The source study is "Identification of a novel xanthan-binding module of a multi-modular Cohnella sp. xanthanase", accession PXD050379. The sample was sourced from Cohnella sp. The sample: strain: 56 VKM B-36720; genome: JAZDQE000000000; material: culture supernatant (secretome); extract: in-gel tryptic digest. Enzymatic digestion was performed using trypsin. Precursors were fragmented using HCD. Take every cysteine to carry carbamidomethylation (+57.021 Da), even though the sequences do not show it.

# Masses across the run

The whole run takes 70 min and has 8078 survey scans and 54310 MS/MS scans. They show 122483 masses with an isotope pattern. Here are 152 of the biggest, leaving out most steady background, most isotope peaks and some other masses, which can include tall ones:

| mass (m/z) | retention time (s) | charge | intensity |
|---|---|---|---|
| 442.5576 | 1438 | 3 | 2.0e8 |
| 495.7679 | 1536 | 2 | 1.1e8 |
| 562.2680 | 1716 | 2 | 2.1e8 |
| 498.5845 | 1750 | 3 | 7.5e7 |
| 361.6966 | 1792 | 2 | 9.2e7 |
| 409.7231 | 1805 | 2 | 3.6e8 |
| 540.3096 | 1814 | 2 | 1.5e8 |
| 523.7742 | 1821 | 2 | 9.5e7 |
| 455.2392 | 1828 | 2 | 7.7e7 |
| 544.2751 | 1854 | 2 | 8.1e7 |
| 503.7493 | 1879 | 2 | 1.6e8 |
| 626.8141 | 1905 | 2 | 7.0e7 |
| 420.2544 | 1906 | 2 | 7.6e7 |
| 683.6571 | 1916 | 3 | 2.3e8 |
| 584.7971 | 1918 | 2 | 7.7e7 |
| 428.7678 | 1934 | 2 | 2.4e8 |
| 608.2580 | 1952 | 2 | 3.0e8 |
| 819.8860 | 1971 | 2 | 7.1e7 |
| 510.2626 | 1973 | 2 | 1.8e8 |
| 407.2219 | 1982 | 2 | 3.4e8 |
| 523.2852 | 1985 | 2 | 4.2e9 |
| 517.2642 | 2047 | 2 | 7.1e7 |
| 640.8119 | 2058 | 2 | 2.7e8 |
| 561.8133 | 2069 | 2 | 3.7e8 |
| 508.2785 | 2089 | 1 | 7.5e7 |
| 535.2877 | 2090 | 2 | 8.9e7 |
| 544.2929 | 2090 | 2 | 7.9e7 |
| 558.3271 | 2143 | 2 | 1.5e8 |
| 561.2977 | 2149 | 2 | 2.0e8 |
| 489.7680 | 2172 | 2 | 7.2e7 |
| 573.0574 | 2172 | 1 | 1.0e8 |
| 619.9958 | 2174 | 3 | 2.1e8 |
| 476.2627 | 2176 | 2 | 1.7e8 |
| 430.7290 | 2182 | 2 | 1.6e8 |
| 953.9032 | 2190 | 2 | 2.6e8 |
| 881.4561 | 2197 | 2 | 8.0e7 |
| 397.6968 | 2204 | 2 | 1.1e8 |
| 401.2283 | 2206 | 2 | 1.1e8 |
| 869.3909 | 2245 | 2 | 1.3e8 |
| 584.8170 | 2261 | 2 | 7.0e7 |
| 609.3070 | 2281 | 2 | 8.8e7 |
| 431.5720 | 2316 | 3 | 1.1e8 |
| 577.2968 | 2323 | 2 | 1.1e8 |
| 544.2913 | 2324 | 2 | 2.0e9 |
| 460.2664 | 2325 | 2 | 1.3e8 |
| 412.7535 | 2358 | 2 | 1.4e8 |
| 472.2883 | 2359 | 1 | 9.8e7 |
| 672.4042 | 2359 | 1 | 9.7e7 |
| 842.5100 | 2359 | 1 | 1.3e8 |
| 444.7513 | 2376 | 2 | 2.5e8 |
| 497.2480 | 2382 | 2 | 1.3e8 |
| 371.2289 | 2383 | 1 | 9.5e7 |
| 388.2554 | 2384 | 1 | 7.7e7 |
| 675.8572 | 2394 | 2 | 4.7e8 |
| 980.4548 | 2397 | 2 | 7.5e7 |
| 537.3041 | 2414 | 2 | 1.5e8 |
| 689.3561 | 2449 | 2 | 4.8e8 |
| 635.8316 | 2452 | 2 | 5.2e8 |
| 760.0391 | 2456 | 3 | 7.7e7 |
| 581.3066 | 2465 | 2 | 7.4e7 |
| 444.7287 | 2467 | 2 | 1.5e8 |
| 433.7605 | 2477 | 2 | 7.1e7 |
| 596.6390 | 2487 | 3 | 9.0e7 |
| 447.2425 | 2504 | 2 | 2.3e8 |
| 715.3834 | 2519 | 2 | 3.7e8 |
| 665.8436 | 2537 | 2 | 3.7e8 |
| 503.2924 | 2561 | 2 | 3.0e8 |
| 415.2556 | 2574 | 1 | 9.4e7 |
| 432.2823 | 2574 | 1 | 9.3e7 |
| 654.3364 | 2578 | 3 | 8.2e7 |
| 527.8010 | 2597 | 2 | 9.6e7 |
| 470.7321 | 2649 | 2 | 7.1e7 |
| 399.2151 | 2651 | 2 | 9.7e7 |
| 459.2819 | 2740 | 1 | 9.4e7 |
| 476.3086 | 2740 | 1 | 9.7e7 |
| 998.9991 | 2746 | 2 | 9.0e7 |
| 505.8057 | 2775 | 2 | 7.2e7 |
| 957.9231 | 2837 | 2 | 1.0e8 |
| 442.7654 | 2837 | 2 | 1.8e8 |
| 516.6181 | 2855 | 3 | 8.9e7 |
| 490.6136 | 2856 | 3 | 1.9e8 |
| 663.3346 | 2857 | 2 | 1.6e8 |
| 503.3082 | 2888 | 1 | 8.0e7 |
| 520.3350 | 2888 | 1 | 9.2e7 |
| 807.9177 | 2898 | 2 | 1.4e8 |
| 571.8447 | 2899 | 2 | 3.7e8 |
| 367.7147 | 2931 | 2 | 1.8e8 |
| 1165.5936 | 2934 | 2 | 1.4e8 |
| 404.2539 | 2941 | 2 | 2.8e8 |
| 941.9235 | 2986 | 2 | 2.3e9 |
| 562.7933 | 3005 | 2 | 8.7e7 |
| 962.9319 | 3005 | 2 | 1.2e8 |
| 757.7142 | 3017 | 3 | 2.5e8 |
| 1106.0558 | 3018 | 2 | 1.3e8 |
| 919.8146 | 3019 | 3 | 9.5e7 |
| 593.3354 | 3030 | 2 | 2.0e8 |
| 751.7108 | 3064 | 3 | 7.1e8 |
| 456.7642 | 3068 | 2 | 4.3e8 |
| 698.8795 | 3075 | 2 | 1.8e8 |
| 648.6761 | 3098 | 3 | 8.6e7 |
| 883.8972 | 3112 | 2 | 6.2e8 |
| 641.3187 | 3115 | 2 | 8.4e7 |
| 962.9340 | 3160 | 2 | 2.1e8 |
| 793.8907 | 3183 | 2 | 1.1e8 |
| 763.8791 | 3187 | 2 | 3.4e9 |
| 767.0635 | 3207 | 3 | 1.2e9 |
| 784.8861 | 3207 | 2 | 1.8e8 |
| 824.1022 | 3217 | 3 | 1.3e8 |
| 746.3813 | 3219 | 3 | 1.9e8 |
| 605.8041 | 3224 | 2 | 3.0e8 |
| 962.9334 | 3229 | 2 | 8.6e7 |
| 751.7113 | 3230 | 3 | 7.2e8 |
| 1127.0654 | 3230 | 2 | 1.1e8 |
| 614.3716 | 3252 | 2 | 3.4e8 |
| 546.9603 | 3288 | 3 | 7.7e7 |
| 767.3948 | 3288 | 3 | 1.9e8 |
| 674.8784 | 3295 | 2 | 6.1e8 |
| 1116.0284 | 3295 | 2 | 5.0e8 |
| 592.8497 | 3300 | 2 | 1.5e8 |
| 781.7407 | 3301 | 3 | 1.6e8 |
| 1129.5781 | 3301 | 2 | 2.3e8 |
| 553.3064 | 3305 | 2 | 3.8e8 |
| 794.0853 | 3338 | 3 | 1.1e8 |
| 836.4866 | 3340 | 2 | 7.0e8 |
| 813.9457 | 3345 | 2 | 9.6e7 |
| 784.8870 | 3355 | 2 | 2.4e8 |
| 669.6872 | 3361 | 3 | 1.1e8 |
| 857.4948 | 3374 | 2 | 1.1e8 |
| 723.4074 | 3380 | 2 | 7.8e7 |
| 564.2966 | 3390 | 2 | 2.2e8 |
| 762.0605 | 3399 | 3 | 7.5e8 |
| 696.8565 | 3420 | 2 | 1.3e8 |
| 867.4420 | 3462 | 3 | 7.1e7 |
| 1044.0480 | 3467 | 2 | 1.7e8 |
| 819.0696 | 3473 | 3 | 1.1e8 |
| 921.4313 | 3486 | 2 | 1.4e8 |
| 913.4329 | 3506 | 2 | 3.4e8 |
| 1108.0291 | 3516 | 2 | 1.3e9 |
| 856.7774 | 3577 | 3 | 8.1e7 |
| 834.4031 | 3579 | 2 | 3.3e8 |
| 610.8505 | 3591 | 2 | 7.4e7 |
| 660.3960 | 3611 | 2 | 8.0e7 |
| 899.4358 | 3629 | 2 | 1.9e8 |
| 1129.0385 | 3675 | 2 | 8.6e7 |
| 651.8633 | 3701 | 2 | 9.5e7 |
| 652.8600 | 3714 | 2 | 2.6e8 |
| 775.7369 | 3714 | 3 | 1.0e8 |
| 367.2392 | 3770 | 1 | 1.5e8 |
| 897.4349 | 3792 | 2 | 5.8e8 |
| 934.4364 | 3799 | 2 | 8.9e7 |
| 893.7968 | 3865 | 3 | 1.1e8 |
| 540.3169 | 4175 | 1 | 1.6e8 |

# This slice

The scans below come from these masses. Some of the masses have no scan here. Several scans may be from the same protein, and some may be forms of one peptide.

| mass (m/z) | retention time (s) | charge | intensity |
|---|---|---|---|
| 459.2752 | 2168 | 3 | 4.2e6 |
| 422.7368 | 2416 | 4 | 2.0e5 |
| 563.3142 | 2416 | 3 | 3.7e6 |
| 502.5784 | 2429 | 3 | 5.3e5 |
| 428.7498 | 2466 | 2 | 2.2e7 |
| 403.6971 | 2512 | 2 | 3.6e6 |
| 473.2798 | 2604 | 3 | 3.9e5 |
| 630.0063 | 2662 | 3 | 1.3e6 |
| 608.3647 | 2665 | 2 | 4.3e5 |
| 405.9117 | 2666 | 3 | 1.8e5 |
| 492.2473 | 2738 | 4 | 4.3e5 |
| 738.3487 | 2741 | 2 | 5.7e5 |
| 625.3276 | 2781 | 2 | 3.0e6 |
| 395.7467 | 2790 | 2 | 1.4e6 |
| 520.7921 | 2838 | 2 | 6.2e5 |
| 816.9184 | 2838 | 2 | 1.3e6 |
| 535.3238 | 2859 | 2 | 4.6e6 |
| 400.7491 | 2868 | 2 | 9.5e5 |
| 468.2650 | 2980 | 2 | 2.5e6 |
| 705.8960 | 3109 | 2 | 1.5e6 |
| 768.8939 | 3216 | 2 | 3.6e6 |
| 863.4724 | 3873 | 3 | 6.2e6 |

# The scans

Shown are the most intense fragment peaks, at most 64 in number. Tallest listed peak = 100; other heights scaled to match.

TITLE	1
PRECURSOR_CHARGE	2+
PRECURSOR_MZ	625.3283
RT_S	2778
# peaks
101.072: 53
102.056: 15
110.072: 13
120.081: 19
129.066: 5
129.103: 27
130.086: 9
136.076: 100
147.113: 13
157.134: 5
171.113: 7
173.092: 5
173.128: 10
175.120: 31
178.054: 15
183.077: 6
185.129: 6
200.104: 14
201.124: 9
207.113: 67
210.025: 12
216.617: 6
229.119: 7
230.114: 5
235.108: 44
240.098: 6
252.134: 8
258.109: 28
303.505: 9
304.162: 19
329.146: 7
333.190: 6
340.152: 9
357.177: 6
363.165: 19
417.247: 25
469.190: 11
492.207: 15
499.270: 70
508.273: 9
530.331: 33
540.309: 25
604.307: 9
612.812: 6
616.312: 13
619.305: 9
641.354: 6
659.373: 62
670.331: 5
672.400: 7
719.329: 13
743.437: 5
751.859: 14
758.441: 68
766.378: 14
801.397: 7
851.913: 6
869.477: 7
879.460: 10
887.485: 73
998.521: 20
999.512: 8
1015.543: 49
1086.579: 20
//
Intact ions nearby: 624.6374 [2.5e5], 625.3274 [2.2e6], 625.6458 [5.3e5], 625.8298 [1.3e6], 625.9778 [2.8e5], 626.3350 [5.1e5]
Fragment matches:
  136.076 immonium Y
  887.485 y7
  499.270 y8-H2O(2+)
  758.441 y6
  207.113 a2
  659.373 y5
  101.072 immonium Q
  1015.543 y8
  235.108 b2
  175.120 y1
  258.109 int QE
  417.247 y3
  998.521 y8-NH3
  1086.579 y9
  304.162 y2
  363.165 b3
  102.056 immonium E
  492.207 b4
  200.104 int AQ
  201.124 int EV-CO
  508.273 y8(2+)
  229.119 int EV
  869.477 y7-H2O
  329.146 int AQE
  357.177 int QEV
  240.098 int QE-H2O
  230.114 int QE-CO
Match: YAQEVE(me)VLER (confidence 0.45)
Source protein: Ribosome-binding ATPase YchF (ychF, A0ABT6TU18, Cohnella hashimotonis), if the peptide is right

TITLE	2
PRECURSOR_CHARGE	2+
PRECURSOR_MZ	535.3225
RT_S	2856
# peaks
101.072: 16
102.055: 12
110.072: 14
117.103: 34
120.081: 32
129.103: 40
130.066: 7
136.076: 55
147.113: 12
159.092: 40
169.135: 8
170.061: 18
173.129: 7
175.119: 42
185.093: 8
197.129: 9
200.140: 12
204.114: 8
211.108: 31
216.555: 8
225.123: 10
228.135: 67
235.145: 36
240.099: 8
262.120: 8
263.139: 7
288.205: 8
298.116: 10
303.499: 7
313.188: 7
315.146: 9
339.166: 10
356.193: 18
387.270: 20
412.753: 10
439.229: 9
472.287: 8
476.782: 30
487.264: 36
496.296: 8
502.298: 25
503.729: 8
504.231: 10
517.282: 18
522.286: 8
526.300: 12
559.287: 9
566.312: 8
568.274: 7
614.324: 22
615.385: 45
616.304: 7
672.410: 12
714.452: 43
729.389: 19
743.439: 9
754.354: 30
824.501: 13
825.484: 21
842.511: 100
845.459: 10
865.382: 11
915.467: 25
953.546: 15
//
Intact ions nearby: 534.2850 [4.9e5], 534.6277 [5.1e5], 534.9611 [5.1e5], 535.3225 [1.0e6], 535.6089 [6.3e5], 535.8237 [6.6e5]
Fragment matches:
  842.511 y7
  228.135 b2
  615.385 y5
  714.452 y6
  175.119 y1
  211.108 b2-NH3
  476.782 y8-H2O(2+)
  502.298 y4
  825.484 y7-NH3
  387.270 y3
  356.193 b3
  101.072 immonium Q
  953.546 y8-NH3
  824.501 y7-H2O
  200.140 a2
  339.166 b3-NH3
  412.753 y7-H2O(2+)
  288.205 y2
Match: VQQVLDVIR (confidence 0.99)
Source protein: Cyclic-di-AMP receptor (KB449_31200, A0ABT6TSG9, Cohnella hashimotonis)

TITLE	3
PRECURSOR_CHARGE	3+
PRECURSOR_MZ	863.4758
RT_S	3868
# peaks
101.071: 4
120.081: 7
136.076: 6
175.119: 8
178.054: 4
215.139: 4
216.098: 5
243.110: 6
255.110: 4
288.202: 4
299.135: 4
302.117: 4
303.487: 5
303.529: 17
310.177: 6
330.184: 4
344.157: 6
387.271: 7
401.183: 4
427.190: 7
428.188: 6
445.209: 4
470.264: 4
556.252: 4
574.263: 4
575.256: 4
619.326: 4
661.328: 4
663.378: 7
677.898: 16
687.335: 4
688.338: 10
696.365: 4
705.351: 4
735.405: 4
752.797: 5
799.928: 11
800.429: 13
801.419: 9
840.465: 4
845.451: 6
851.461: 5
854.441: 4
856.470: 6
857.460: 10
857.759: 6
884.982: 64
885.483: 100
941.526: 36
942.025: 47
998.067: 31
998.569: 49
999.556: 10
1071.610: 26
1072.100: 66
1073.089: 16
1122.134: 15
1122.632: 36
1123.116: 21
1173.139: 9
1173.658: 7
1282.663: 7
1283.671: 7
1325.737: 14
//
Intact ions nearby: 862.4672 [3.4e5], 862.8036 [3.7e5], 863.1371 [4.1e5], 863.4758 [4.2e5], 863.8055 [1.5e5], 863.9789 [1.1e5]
Fragment matches:
  885.483 y15(2+) isotope
  884.982 y15(2+)
  998.569 y17(2+) isotope
  942.025 y16(2+) isotope
  941.526 y16(2+)
  1122.632 y19(2+) isotope
  998.067 y17(2+)
  1071.610 y18(2+)
  677.898 y11(2+)
  1122.134 y19(2+)
  800.429 b8-H2O
  799.928 y13(2+)
  857.460 b9-H2O
  688.338 b7-NH3
  801.419 b8-NH3
  175.119 y1
  120.081 immonium F
  427.190 b5-H2O
  387.271 y3
  344.157 b4
  243.110 b3
  856.470 y14(2+)
  574.263 b6-H2O
  687.335 b7-H2O
  575.256 b6-NH3
  288.202 y2
  705.351 b7
  735.405 y12(2+)
  445.209 b5
  101.071 a2
Match: AGNTTFLIGIEDERVQQVLDVIR as its M+2 isotope (confidence 0.99)
Source protein: Cyclic-di-AMP receptor (KB449_31200, A0ABT6TSG9, Cohnella hashimotonis)

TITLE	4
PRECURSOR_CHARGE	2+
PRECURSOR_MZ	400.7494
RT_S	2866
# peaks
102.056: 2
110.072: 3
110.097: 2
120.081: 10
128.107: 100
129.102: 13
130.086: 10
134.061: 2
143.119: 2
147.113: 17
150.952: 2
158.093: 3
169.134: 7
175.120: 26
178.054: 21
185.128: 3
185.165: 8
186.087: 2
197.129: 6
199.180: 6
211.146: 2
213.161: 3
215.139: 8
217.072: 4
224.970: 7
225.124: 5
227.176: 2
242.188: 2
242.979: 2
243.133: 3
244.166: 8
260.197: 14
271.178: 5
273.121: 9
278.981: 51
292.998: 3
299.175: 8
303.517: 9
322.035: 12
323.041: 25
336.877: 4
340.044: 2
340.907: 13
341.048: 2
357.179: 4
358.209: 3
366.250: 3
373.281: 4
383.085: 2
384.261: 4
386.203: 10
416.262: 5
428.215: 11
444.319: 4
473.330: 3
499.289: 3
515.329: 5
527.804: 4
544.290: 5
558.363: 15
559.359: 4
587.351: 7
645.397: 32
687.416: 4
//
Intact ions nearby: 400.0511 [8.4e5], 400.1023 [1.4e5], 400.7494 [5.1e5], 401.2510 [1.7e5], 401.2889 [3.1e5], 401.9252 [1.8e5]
Fragment matches:
  128.107 a1
  645.397 y6
  147.113 y1
  558.363 y5
  260.197 y2
  129.102 y1-H2O
  428.215 b4
  130.086 y1-NH3
  386.203 int SNAL
  273.121 int SNA
  299.175 int NAL
  215.139 a2
  225.124 b2-H2O
  373.281 y3
  444.319 y4
  357.179 b3
  243.133 b2
  242.188 y2-H2O
Match: (ac)-LSNALIK (confidence 0.90)
Source protein: Cyclic-di-AMP receptor (KB449_31200, A0ABT6TSG9, Cohnella hashimotonis)

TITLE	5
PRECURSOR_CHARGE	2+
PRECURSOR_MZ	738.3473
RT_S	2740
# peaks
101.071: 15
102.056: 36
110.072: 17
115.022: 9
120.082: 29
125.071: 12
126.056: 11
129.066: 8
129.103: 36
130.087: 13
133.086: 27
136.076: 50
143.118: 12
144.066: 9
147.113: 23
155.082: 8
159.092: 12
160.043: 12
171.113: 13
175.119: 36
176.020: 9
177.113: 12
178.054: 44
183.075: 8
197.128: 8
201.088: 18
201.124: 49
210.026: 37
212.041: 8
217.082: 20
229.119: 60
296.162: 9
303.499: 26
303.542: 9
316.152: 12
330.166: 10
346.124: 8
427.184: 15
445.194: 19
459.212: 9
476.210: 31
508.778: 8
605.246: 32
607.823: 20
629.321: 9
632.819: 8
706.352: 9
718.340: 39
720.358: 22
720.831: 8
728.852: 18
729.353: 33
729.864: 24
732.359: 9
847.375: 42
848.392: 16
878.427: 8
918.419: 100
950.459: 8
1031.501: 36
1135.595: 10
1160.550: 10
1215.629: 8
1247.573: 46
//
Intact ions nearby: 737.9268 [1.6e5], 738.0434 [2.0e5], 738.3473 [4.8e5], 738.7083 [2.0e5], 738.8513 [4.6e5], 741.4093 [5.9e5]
Fragment matches:
  918.419 y8
  229.119 b2
  201.124 a2
  1247.573 y11
  847.375 y7
  718.340 y6
  1031.501 y9
  102.056 immonium E
  175.119 y1
  729.353 p-H2O(2+)
  605.246 y5
  476.210 y4
  217.082 int ES
  445.194 b4
  201.088 int AE
  427.184 b4-H2O
  316.152 b3
  1160.550 y10
  330.166 int SEI
  459.212 int ESEI
  629.321 b6
  346.124 int ESE
  183.075 int AE-H2O
Match: VESEIAELEGEDR (confidence 0.99)
Source protein: Ribosome-binding ATPase YchF (ychF, A0ABT6TU18, Cohnella hashimotonis)

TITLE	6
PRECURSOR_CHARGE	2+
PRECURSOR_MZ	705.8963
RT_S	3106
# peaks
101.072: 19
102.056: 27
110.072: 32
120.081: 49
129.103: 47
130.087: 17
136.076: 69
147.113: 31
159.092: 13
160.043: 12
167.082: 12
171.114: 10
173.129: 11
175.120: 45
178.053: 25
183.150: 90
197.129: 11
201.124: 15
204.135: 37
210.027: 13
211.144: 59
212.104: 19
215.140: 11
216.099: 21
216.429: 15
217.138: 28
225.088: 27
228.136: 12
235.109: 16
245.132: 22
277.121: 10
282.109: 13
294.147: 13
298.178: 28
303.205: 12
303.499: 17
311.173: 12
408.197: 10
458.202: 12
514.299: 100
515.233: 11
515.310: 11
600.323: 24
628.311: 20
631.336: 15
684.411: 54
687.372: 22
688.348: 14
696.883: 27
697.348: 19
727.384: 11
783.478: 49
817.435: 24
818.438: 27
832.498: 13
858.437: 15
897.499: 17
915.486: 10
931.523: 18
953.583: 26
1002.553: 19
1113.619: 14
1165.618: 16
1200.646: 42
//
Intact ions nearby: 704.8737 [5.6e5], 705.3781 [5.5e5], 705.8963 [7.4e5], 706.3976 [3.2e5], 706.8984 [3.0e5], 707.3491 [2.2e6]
Fragment matches:
  514.299 y5
  183.150 a2
  211.144 b2
  684.411 y7
  783.478 y8
  129.103 y1-H2O
  1200.646 y12
  204.135 y2
  147.113 y1
  298.178 b3
  696.883 p-H2O(2+)
  953.583 y10
  600.323 a6
  628.311 b6
  212.104 int PN
  897.499 b9
  130.087 y1-NH3
  201.124 int LS
  1113.619 y11
  303.205 y3
  458.202 b4
  311.173 int PNV
  515.233 b5
  727.384 b7
  173.129 int LS-CO
  171.114 int GI
Match: PLSCGIVGLPNVGK (confidence 0.99)
Source protein: Ribosome-binding ATPase YchF (ychF, A0ABT6TU18, Cohnella hashimotonis)

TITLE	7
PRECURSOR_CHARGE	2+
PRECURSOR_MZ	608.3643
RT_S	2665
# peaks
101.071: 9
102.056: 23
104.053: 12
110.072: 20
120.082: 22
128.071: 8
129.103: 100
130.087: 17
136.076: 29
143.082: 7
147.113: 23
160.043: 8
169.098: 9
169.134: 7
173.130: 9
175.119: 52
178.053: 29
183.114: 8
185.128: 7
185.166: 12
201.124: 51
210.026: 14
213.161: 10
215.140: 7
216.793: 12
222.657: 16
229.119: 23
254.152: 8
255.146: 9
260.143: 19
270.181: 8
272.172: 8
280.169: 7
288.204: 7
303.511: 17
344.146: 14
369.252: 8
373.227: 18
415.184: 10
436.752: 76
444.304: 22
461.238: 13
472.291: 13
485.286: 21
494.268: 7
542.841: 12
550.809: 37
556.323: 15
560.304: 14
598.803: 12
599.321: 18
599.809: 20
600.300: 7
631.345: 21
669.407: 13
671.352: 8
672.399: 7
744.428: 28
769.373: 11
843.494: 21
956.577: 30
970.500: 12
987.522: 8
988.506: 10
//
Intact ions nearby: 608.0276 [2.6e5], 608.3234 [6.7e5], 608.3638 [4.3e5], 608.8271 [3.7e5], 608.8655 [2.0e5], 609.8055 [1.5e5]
Fragment matches:
  129.103 y1-H2O
  956.577 y9
  744.428 y7
  147.113 y1
  444.304 a4
  843.494 y8
  631.345 y6
  260.143 b2
  373.227 b3
  130.087 y1-NH3
  560.304 y5
  472.291 b4
  461.238 y4
  104.053 immonium M
  542.841 y10(2+)
  101.071 immonium Q
Match: MKLVIAVAQDK (confidence 0.99)
Source protein: Cyclic-di-AMP receptor (KB449_31200, A0ABT6TSG9, Cohnella hashimotonis)

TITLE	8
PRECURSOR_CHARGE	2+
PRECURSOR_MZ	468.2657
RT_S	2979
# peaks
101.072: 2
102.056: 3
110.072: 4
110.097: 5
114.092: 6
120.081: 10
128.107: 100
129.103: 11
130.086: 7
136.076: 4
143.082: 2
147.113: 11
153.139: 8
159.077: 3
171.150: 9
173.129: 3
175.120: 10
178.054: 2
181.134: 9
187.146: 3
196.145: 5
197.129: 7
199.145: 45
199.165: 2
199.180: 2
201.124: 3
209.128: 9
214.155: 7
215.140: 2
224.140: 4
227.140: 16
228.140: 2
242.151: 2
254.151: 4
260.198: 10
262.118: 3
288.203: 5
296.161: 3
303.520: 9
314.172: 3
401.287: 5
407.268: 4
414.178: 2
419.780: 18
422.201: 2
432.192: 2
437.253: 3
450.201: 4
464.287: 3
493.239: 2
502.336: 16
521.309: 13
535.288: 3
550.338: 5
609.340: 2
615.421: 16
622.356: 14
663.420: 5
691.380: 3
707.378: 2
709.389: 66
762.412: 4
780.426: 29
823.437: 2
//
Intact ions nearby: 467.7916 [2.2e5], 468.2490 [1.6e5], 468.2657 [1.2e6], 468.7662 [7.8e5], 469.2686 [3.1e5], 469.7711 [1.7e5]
Fragment matches:
  128.107 a1
  709.389 y7
  199.145 a2
  780.426 y8
  227.140 b2
  622.356 y6
  521.309 y5
  147.113 y1
  129.103 y1-H2O
  120.081 immonium F
  260.198 y2
  209.128 b2-H2O
  130.086 y1-NH3
  762.412 y8-H2O
  407.268 y3
  464.287 y4
  262.118 int GGF
  691.380 y7-H2O
  314.172 b3
  159.077 int AS
  296.161 b3-H2O
Match: (ac)-LASTGGFLK (confidence 0.80)
Source protein: Cyclic-di-AMP receptor (KB449_31200, A0ABT6TSG9, Cohnella hashimotonis), if the peptide is right

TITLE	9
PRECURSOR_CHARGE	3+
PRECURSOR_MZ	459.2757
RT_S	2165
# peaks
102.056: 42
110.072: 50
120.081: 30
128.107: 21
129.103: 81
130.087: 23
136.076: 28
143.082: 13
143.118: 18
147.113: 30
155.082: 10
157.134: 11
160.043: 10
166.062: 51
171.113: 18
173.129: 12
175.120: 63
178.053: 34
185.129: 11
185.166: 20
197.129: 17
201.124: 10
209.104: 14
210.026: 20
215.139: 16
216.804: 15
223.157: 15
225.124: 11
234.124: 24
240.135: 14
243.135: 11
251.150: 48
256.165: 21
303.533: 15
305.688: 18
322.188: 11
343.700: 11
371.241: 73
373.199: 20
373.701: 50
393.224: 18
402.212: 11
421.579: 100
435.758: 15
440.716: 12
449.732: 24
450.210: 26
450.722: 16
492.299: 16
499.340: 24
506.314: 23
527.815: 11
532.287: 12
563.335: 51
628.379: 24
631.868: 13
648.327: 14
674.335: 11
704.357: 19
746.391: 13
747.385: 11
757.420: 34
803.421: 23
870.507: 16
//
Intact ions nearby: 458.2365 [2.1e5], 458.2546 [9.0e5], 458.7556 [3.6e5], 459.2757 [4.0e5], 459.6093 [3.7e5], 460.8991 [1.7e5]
Fragment matches:
  421.579 y11(3+)
  371.241 y3
  175.120 y1
  563.335 y10(2+)
  110.072 immonium H
  251.150 b2
  102.056 immonium E
  757.420 y6
  499.340 y4
  628.379 y5
  506.314 b5
  256.165 int AAL
  305.688 y5-H2O(2+)
  393.224 b4
  492.299 y8(2+)
  870.507 y7
  223.157 a2
  435.758 y7(2+)
  631.868 y11(2+)
  322.188 b3
  527.815 y9(2+)
Match: IHAALLEEKPVR (confidence 0.99)
Source protein: Ribosome-binding ATPase YchF (ychF, A0ABT6TU18, Cohnella hashimotonis)

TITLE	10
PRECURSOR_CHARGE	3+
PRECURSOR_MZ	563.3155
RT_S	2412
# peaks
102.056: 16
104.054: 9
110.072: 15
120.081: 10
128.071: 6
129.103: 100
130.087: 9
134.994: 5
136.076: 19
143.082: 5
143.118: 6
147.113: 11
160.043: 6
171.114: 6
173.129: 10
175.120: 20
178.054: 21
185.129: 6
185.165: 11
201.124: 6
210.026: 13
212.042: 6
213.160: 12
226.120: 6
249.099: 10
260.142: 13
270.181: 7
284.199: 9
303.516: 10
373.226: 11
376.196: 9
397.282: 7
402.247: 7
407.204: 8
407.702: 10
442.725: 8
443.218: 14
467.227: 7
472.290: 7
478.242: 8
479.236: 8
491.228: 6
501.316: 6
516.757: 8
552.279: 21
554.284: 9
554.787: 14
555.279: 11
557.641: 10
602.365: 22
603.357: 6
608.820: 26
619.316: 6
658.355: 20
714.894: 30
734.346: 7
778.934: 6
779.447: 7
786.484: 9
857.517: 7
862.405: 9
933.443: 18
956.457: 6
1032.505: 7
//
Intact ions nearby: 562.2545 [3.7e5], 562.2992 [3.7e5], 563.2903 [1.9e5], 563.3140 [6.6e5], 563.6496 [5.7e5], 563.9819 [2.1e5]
Relative to scan 7, this peptide measures about 472.21 Da heavier. Recurring here: that scan's b2, b3 and b4. Moved by the same mass, divided by the ion's charge: scan 7's y1 to 619.316 (y5 here), y4 to 933.443 (y8 here), y5 to 1032.505 (y9 here), y10(2+) to 778.934 (y14(2+) here).
Fragment matches:
  714.894 y13(2+)
  608.820 y11(2+)
  552.279 y10(2+)
  658.355 y12(2+)
  175.120 y1
  933.443 y8
  260.142 b2
  373.226 b3
  557.641 p-NH3(3+)
  104.054 immonium M
  862.405 y7
  284.199 int VIA
  376.196 y3
  516.757 y9(2+)
  467.227 y8(2+)
  397.282 int LVIA
  1032.505 y9
  472.290 b4
  734.346 y6
  491.228 y4
  619.316 y5
  778.934 y14(2+)
Match: MKLVIAVAQDKDSNR (confidence 0.99)
Source protein: Cyclic-di-AMP receptor (KB449_31200, A0ABT6TSG9, Cohnella hashimotonis)

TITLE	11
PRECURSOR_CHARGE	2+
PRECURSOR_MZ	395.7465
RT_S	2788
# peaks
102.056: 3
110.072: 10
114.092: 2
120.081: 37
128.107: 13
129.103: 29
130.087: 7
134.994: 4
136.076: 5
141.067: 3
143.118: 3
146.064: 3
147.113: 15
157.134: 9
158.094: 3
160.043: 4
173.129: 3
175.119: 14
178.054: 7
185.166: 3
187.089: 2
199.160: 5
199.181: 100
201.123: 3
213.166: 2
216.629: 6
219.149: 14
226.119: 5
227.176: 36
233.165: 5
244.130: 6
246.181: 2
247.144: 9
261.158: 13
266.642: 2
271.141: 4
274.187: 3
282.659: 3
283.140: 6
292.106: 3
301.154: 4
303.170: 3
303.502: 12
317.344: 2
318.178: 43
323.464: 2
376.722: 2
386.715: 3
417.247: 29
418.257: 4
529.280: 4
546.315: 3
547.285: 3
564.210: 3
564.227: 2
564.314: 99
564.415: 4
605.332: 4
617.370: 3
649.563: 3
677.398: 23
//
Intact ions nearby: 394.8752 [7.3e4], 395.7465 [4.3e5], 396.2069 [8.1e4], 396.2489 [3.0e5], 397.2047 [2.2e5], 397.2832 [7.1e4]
Fragment matches:
  199.181 a2
  564.314 y5
  318.178 y3
  120.081 immonium F
  227.176 b2
  129.103 y1-H2O
  417.247 y4
  677.398 y6
  147.113 y1
  219.149 int FV-CO
  261.158 y2
  247.144 int FV
  130.087 y1-NH3
  244.130 y2-NH3
  301.154 y3-NH3
  271.141 int VGN
  547.285 y5-NH3
  282.659 y5(2+)
Match: LLFVGNK (confidence 0.95)
Source protein: DUF4367 domain-containing protein (KB449_11205, A0ABT6THV3, Cohnella hashimotonis)

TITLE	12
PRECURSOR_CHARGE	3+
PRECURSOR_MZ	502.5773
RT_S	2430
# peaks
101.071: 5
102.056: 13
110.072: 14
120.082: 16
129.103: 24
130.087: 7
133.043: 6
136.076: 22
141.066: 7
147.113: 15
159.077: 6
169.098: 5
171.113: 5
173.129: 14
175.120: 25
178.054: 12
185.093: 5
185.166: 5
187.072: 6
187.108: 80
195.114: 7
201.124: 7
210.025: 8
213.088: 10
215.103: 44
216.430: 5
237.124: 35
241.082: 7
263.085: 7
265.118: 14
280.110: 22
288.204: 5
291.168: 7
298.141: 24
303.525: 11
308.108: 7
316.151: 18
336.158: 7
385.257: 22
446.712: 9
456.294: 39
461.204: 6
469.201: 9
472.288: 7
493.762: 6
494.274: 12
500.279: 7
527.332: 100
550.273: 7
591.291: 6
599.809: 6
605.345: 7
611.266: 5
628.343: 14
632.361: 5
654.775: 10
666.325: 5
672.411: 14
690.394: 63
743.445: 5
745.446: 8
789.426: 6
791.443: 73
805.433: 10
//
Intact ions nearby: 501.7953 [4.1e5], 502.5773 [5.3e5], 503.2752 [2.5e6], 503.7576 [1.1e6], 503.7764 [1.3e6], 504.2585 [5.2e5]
Fragment matches:
  187.108 y2-NH3
  129.103 y1-H2O
  280.110 a2
  120.082 immonium F
  147.113 y1
  628.343 y6
  110.072 immonium H
  102.056 immonium E
  308.108 b2
  291.168 y3
  130.087 y1-NH3
  550.273 y10(2+)
  591.291 y11-NH3(2+)
  599.809 y11(2+)
  133.043 a1
Match: CFVDENITHVSGK (confidence 0.90)
Source protein: Ribosome-binding ATPase YchF (ychF, A0ABT6TU18, Cohnella hashimotonis)

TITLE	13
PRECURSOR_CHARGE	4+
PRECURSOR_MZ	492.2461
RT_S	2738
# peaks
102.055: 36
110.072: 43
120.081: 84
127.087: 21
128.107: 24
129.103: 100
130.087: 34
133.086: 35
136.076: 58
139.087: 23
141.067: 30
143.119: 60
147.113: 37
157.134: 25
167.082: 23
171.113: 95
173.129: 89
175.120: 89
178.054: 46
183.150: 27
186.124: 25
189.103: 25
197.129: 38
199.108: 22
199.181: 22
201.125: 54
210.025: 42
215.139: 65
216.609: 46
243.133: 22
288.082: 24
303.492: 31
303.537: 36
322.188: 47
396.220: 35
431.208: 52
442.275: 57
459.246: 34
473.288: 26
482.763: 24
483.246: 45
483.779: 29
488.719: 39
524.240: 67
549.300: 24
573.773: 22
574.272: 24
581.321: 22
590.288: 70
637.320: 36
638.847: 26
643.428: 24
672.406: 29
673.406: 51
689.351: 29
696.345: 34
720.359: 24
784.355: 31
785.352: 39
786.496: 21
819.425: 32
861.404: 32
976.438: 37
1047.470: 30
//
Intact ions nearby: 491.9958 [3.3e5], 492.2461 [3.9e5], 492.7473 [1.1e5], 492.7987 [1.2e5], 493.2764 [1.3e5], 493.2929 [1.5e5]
Fragment matches:
  175.120 y1
  120.081 immonium F
  590.288 y4
  524.240 y9(2+)
  215.139 a2
  136.076 immonium Y
  431.208 y7(2+)
  322.188 y2
  110.072 immonium H
  488.719 y8(2+)
  976.438 y8
  102.055 immonium E
  459.246 y3
  819.425 b7
  861.404 y7
  1047.470 y9
  689.351 y5
  720.359 b6
  288.082 int DGD
  574.272 y10(2+) isotope
  243.133 b2
  573.773 y10(2+)
Match: LEGKEYVVADGDVMHFR as its M+1 isotope (confidence 0.99)
Source protein: Ribosome-binding ATPase YchF (ychF, A0ABT6TU18, Cohnella hashimotonis)

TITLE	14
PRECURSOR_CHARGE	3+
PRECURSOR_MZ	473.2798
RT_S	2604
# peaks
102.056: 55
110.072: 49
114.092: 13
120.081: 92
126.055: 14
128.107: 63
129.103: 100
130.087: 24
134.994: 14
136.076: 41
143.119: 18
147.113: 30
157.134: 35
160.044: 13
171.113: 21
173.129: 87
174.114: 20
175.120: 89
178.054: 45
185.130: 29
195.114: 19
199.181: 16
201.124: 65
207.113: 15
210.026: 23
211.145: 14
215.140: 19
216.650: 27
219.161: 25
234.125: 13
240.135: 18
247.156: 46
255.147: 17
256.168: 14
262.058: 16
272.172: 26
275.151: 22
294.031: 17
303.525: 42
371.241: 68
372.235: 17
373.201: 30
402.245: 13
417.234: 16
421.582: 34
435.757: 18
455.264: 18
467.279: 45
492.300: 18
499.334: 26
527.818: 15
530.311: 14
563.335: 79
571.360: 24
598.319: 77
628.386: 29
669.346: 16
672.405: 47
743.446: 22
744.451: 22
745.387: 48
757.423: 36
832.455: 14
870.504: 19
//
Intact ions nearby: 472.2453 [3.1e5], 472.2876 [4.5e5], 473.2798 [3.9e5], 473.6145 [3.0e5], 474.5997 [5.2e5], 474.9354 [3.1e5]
Compared with scan 9, this peptide measures about 42.01 Da heavier. Recurring here: scan 9's y5, y6, y7, y7(2+), y8(2+), y9(2+), y10(2+) and y11(3+).
Fragment matches:
  175.120 y1
  563.335 y10(2+)
  371.241 y3
  128.107 a1
  102.056 immonium E
  110.072 immonium H
  467.279 p-H2O(3+)
  757.423 y6
  421.582 y11(3+)
  628.386 y5
  499.334 y4
  275.151 b2-H2O
  870.504 y7
  435.757 y7(2+)
  492.300 y8(2+)
  527.818 y9(2+)
  256.168 int AAL
  530.311 b5-H2O
Match: (ac)-IHAALLEEKPVR (confidence 0.85)
Source protein: Ribosome-binding ATPase YchF (ychF, A0ABT6TU18, Cohnella hashimotonis)

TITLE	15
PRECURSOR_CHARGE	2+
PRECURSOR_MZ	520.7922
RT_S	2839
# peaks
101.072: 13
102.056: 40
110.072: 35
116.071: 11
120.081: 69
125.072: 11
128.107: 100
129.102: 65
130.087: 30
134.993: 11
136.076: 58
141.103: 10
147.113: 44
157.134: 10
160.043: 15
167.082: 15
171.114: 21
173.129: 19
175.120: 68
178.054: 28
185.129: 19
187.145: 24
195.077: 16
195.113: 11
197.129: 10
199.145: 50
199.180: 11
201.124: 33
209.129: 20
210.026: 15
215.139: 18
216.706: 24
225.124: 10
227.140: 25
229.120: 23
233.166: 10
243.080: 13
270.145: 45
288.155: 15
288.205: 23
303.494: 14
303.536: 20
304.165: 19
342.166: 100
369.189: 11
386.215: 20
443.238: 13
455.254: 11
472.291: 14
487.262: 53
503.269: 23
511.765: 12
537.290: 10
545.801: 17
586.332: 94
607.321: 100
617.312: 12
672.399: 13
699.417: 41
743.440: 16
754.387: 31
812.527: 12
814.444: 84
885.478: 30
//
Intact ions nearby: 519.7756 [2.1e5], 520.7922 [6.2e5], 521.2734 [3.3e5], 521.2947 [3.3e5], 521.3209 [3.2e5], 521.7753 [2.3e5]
Fragment matches:
  128.107 a1
  342.166 b3
  586.332 y5
  814.444 y7
  175.120 y1
  487.262 y4
  199.145 a2
  699.417 y6
  885.478 y8
  227.140 b2
  386.215 y3
  209.129 b2-H2O
  443.238 y8(2+)
  369.189 y3-NH3
  455.254 b4
Match: (ac)-LADIVTPNR (confidence 0.85)
Source protein: Ribosome-binding ATPase YchF (ychF, A0ABT6TU18, Cohnella hashimotonis)

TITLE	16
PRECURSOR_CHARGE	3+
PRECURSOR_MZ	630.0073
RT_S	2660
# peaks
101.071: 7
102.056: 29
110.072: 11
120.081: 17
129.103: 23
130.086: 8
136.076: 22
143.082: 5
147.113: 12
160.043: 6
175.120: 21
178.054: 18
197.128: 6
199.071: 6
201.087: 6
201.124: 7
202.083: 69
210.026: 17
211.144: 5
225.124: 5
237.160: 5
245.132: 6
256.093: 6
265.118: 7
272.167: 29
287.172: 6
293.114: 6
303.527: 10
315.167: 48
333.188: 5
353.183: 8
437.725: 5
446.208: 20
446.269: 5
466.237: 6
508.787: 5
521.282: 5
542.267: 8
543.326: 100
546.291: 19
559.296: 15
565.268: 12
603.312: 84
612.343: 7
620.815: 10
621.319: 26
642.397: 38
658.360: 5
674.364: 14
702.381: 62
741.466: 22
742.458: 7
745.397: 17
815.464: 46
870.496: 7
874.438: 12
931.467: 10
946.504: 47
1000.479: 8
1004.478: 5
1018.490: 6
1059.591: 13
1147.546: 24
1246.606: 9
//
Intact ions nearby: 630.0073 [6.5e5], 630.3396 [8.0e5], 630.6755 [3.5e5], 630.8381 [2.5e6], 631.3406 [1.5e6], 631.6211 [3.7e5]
Fragment matches:
  543.326 y5
  642.397 y6
  272.167 y5(2+)
  102.056 immonium E
  1147.546 b11
  741.466 y7
  175.120 y1
  745.397 b7
  120.081 immonium F
  674.364 b6
  565.268 b11-H2O(2+)
  874.438 b8
  931.467 b9
  1246.606 b12
  1000.479 b10-H2O
  870.496 y8
  1018.490 b10
  466.237 b9(2+)
  437.725 b8(2+)
  446.269 y4
  333.188 y3
Match: VREFAAAEGSEVVPISAR (confidence 0.99)
Source protein: Ribosome-binding ATPase YchF (ychF, A0ABT6TU18, Cohnella hashimotonis)

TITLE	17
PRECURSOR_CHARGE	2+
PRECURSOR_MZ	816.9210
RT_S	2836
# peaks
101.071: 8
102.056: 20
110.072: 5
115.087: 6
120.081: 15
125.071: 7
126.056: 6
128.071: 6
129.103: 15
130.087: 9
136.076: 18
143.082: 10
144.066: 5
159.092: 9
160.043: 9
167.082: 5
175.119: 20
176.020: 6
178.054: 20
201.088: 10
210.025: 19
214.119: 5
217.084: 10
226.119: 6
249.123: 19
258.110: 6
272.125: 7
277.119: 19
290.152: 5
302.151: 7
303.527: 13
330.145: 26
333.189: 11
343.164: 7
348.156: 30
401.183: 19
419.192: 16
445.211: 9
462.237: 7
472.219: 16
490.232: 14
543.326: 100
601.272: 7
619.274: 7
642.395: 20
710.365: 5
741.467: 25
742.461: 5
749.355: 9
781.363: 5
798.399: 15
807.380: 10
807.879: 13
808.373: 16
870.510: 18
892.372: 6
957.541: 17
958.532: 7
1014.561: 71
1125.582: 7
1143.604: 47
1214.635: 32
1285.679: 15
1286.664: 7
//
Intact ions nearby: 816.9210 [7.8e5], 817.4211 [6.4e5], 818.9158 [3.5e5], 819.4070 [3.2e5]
Relative to scan 16, this peptide measures about 255.17 Da lighter. Recurring here: that scan's y1, y3, y5, y6, y7 and y8. Moved by the same mass: that scan's b6 to 419.192 (b4 here), b7 to 490.232 (b5 here), b8 to 619.274 (b6 here), b11 to 892.372 (b9 here).
Fragment matches:
  543.326 y5
  1014.561 y10
  1143.604 y11
  1214.635 y12
  348.156 b3
  330.145 b3-H2O
  741.467 y7
  642.395 y6
  102.056 a1
  175.119 y1
  401.183 b4-H2O
  249.123 a2
  277.119 b2
  870.510 y8
  957.541 y9
  419.192 b4
  472.219 b5-H2O
  1285.679 y13
  120.081 immonium F
  490.232 b5
  333.189 y3
  143.082 int AA
  217.084 int SE
  201.088 int AE
  272.125 int AAE
  343.164 int AAAE
  462.237 a5
  619.274 b6
  258.110 int AEG
  115.087 int AA-CO
  892.372 b9
  214.119 int AAA
  290.152 int FAA
Match: EFAAAEGSEVVPISAR (confidence 0.99)
Source protein: Ribosome-binding ATPase YchF (ychF, A0ABT6TU18, Cohnella hashimotonis)

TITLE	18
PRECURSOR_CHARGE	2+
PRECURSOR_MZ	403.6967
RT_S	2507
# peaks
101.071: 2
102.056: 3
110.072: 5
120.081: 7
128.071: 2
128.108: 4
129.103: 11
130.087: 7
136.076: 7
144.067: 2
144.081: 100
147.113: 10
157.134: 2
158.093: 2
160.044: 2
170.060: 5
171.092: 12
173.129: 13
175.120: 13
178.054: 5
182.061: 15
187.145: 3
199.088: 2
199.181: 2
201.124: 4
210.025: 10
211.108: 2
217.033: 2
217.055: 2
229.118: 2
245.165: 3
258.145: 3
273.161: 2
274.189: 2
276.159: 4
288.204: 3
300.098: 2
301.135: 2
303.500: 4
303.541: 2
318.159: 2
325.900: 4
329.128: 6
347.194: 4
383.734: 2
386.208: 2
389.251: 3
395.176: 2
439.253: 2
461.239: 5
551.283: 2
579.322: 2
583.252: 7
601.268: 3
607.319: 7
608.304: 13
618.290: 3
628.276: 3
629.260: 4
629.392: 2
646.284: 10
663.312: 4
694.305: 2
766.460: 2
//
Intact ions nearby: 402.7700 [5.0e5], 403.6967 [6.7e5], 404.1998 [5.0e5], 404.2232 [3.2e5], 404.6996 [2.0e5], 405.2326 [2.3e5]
Fragment matches: none
Match: unidentified

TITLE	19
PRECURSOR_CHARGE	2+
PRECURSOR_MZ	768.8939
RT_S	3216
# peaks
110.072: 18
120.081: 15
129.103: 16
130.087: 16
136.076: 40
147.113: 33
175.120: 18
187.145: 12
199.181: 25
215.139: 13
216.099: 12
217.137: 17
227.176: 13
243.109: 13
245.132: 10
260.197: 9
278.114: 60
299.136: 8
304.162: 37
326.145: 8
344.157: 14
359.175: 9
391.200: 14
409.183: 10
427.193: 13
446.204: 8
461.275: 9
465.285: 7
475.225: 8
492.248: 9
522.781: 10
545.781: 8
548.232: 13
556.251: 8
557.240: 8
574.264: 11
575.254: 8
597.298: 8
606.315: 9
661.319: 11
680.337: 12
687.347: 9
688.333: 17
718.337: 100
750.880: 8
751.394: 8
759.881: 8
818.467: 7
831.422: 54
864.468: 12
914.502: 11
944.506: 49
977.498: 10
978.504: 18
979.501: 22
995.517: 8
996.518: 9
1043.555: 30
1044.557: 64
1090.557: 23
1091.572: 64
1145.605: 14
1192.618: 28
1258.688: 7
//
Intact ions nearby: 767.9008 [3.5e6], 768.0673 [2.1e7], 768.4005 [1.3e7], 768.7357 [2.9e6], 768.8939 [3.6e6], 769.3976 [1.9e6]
Fragment matches:
  718.337 y6
  1091.572 y9
  831.422 y7
  944.506 y8
  304.162 y2
  1192.618 y10
  199.181 int LI-CO
  175.120 y1
  688.333 b7-NH3
  120.081 immonium F
  344.157 b4
  227.176 int LI
  427.193 b5-H2O
  243.109 b3
  548.232 y4
  216.099 int NT
  661.319 y5
  574.264 b6-H2O
  687.347 b7-H2O
  759.881 p-NH3(2+)
  326.145 b4-H2O
Match: AGNTTFLIGIEDER as its M+1 isotope (confidence 0.99)
Source protein: Cyclic-di-AMP receptor (KB449_31200, A0ABT6TSG9, Cohnella hashimotonis)

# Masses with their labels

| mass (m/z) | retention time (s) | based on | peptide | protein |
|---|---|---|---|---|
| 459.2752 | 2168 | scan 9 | IHAALLEEKPVR | ychF |
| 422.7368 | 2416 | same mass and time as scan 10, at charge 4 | MKLVIAVAQDKDSNR | Cyclic-di-AMP receptor (A0ABT6TSG9) |
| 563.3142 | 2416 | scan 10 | MKLVIAVAQDKDSNR | Cyclic-di-AMP receptor (A0ABT6TSG9) |
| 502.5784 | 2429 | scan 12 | CFVDENITHVSGK | ychF |
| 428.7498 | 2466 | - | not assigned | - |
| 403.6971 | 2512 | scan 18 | not assigned | - |
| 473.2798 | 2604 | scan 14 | (ac)-IHAALLEEKPVR | ychF |
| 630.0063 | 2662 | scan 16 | VREFAAAEGSEVVPISAR | ychF |
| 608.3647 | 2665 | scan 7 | MKLVIAVAQDK | Cyclic-di-AMP receptor (A0ABT6TSG9) |
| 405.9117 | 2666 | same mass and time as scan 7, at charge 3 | MKLVIAVAQDK | Cyclic-di-AMP receptor (A0ABT6TSG9) |
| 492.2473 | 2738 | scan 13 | LEGKEYVVADGDVMHFR as its M+1 isotope | ychF |
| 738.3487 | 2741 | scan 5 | VESEIAELEGEDR | ychF |
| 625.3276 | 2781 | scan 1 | YAQEVE(me)VLER (only a guess) | ychF, if the peptide is right |
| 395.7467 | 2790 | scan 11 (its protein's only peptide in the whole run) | LLFVGNK | DUF4367 domain-containing protein (A0ABT6THV3) (rests on one peptide) |
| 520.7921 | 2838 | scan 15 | (ac)-LADIVTPNR | ychF |
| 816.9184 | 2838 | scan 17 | EFAAAEGSEVVPISAR | ychF |
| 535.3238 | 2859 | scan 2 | VQQVLDVIR | Cyclic-di-AMP receptor (A0ABT6TSG9) |
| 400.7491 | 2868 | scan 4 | (ac)-LSNALIK | Cyclic-di-AMP receptor (A0ABT6TSG9) |
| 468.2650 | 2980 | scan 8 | (ac)-LASTGGFLK (uncertain) | Cyclic-di-AMP receptor (A0ABT6TSG9), if the peptide is right |
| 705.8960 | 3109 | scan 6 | PLSCGIVGLPNVGK | ychF |
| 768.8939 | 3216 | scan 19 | AGNTTFLIGIEDER as its M+1 isotope | Cyclic-di-AMP receptor (A0ABT6TSG9) |
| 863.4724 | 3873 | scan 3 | AGNTTFLIGIEDERVQQVLDVIR as its M+2 isotope | Cyclic-di-AMP receptor (A0ABT6TSG9) |

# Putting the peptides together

- Scans 2, 3, 4, 7, 10 and 19: 6 peptides of Cyclic-di-AMP receptor (KB449_31200, A0ABT6TSG9, Cohnella hashimotonis). These scans cover residues 1-22 and 39-61 of its 109 residues. Scan 8 may belong here too.
- Scans 5, 6, 9, 12, 13, 14, 15, 16 and 17: 8 peptides of Ribosome-binding ATPase YchF (ychF, A0ABT6TU18, Cohnella hashimotonis). These scans cover residues 2-15, 54-62, 106-118, 168-179, 225-255 and 347-363 of its 366 residues. Scan 1 may belong here too.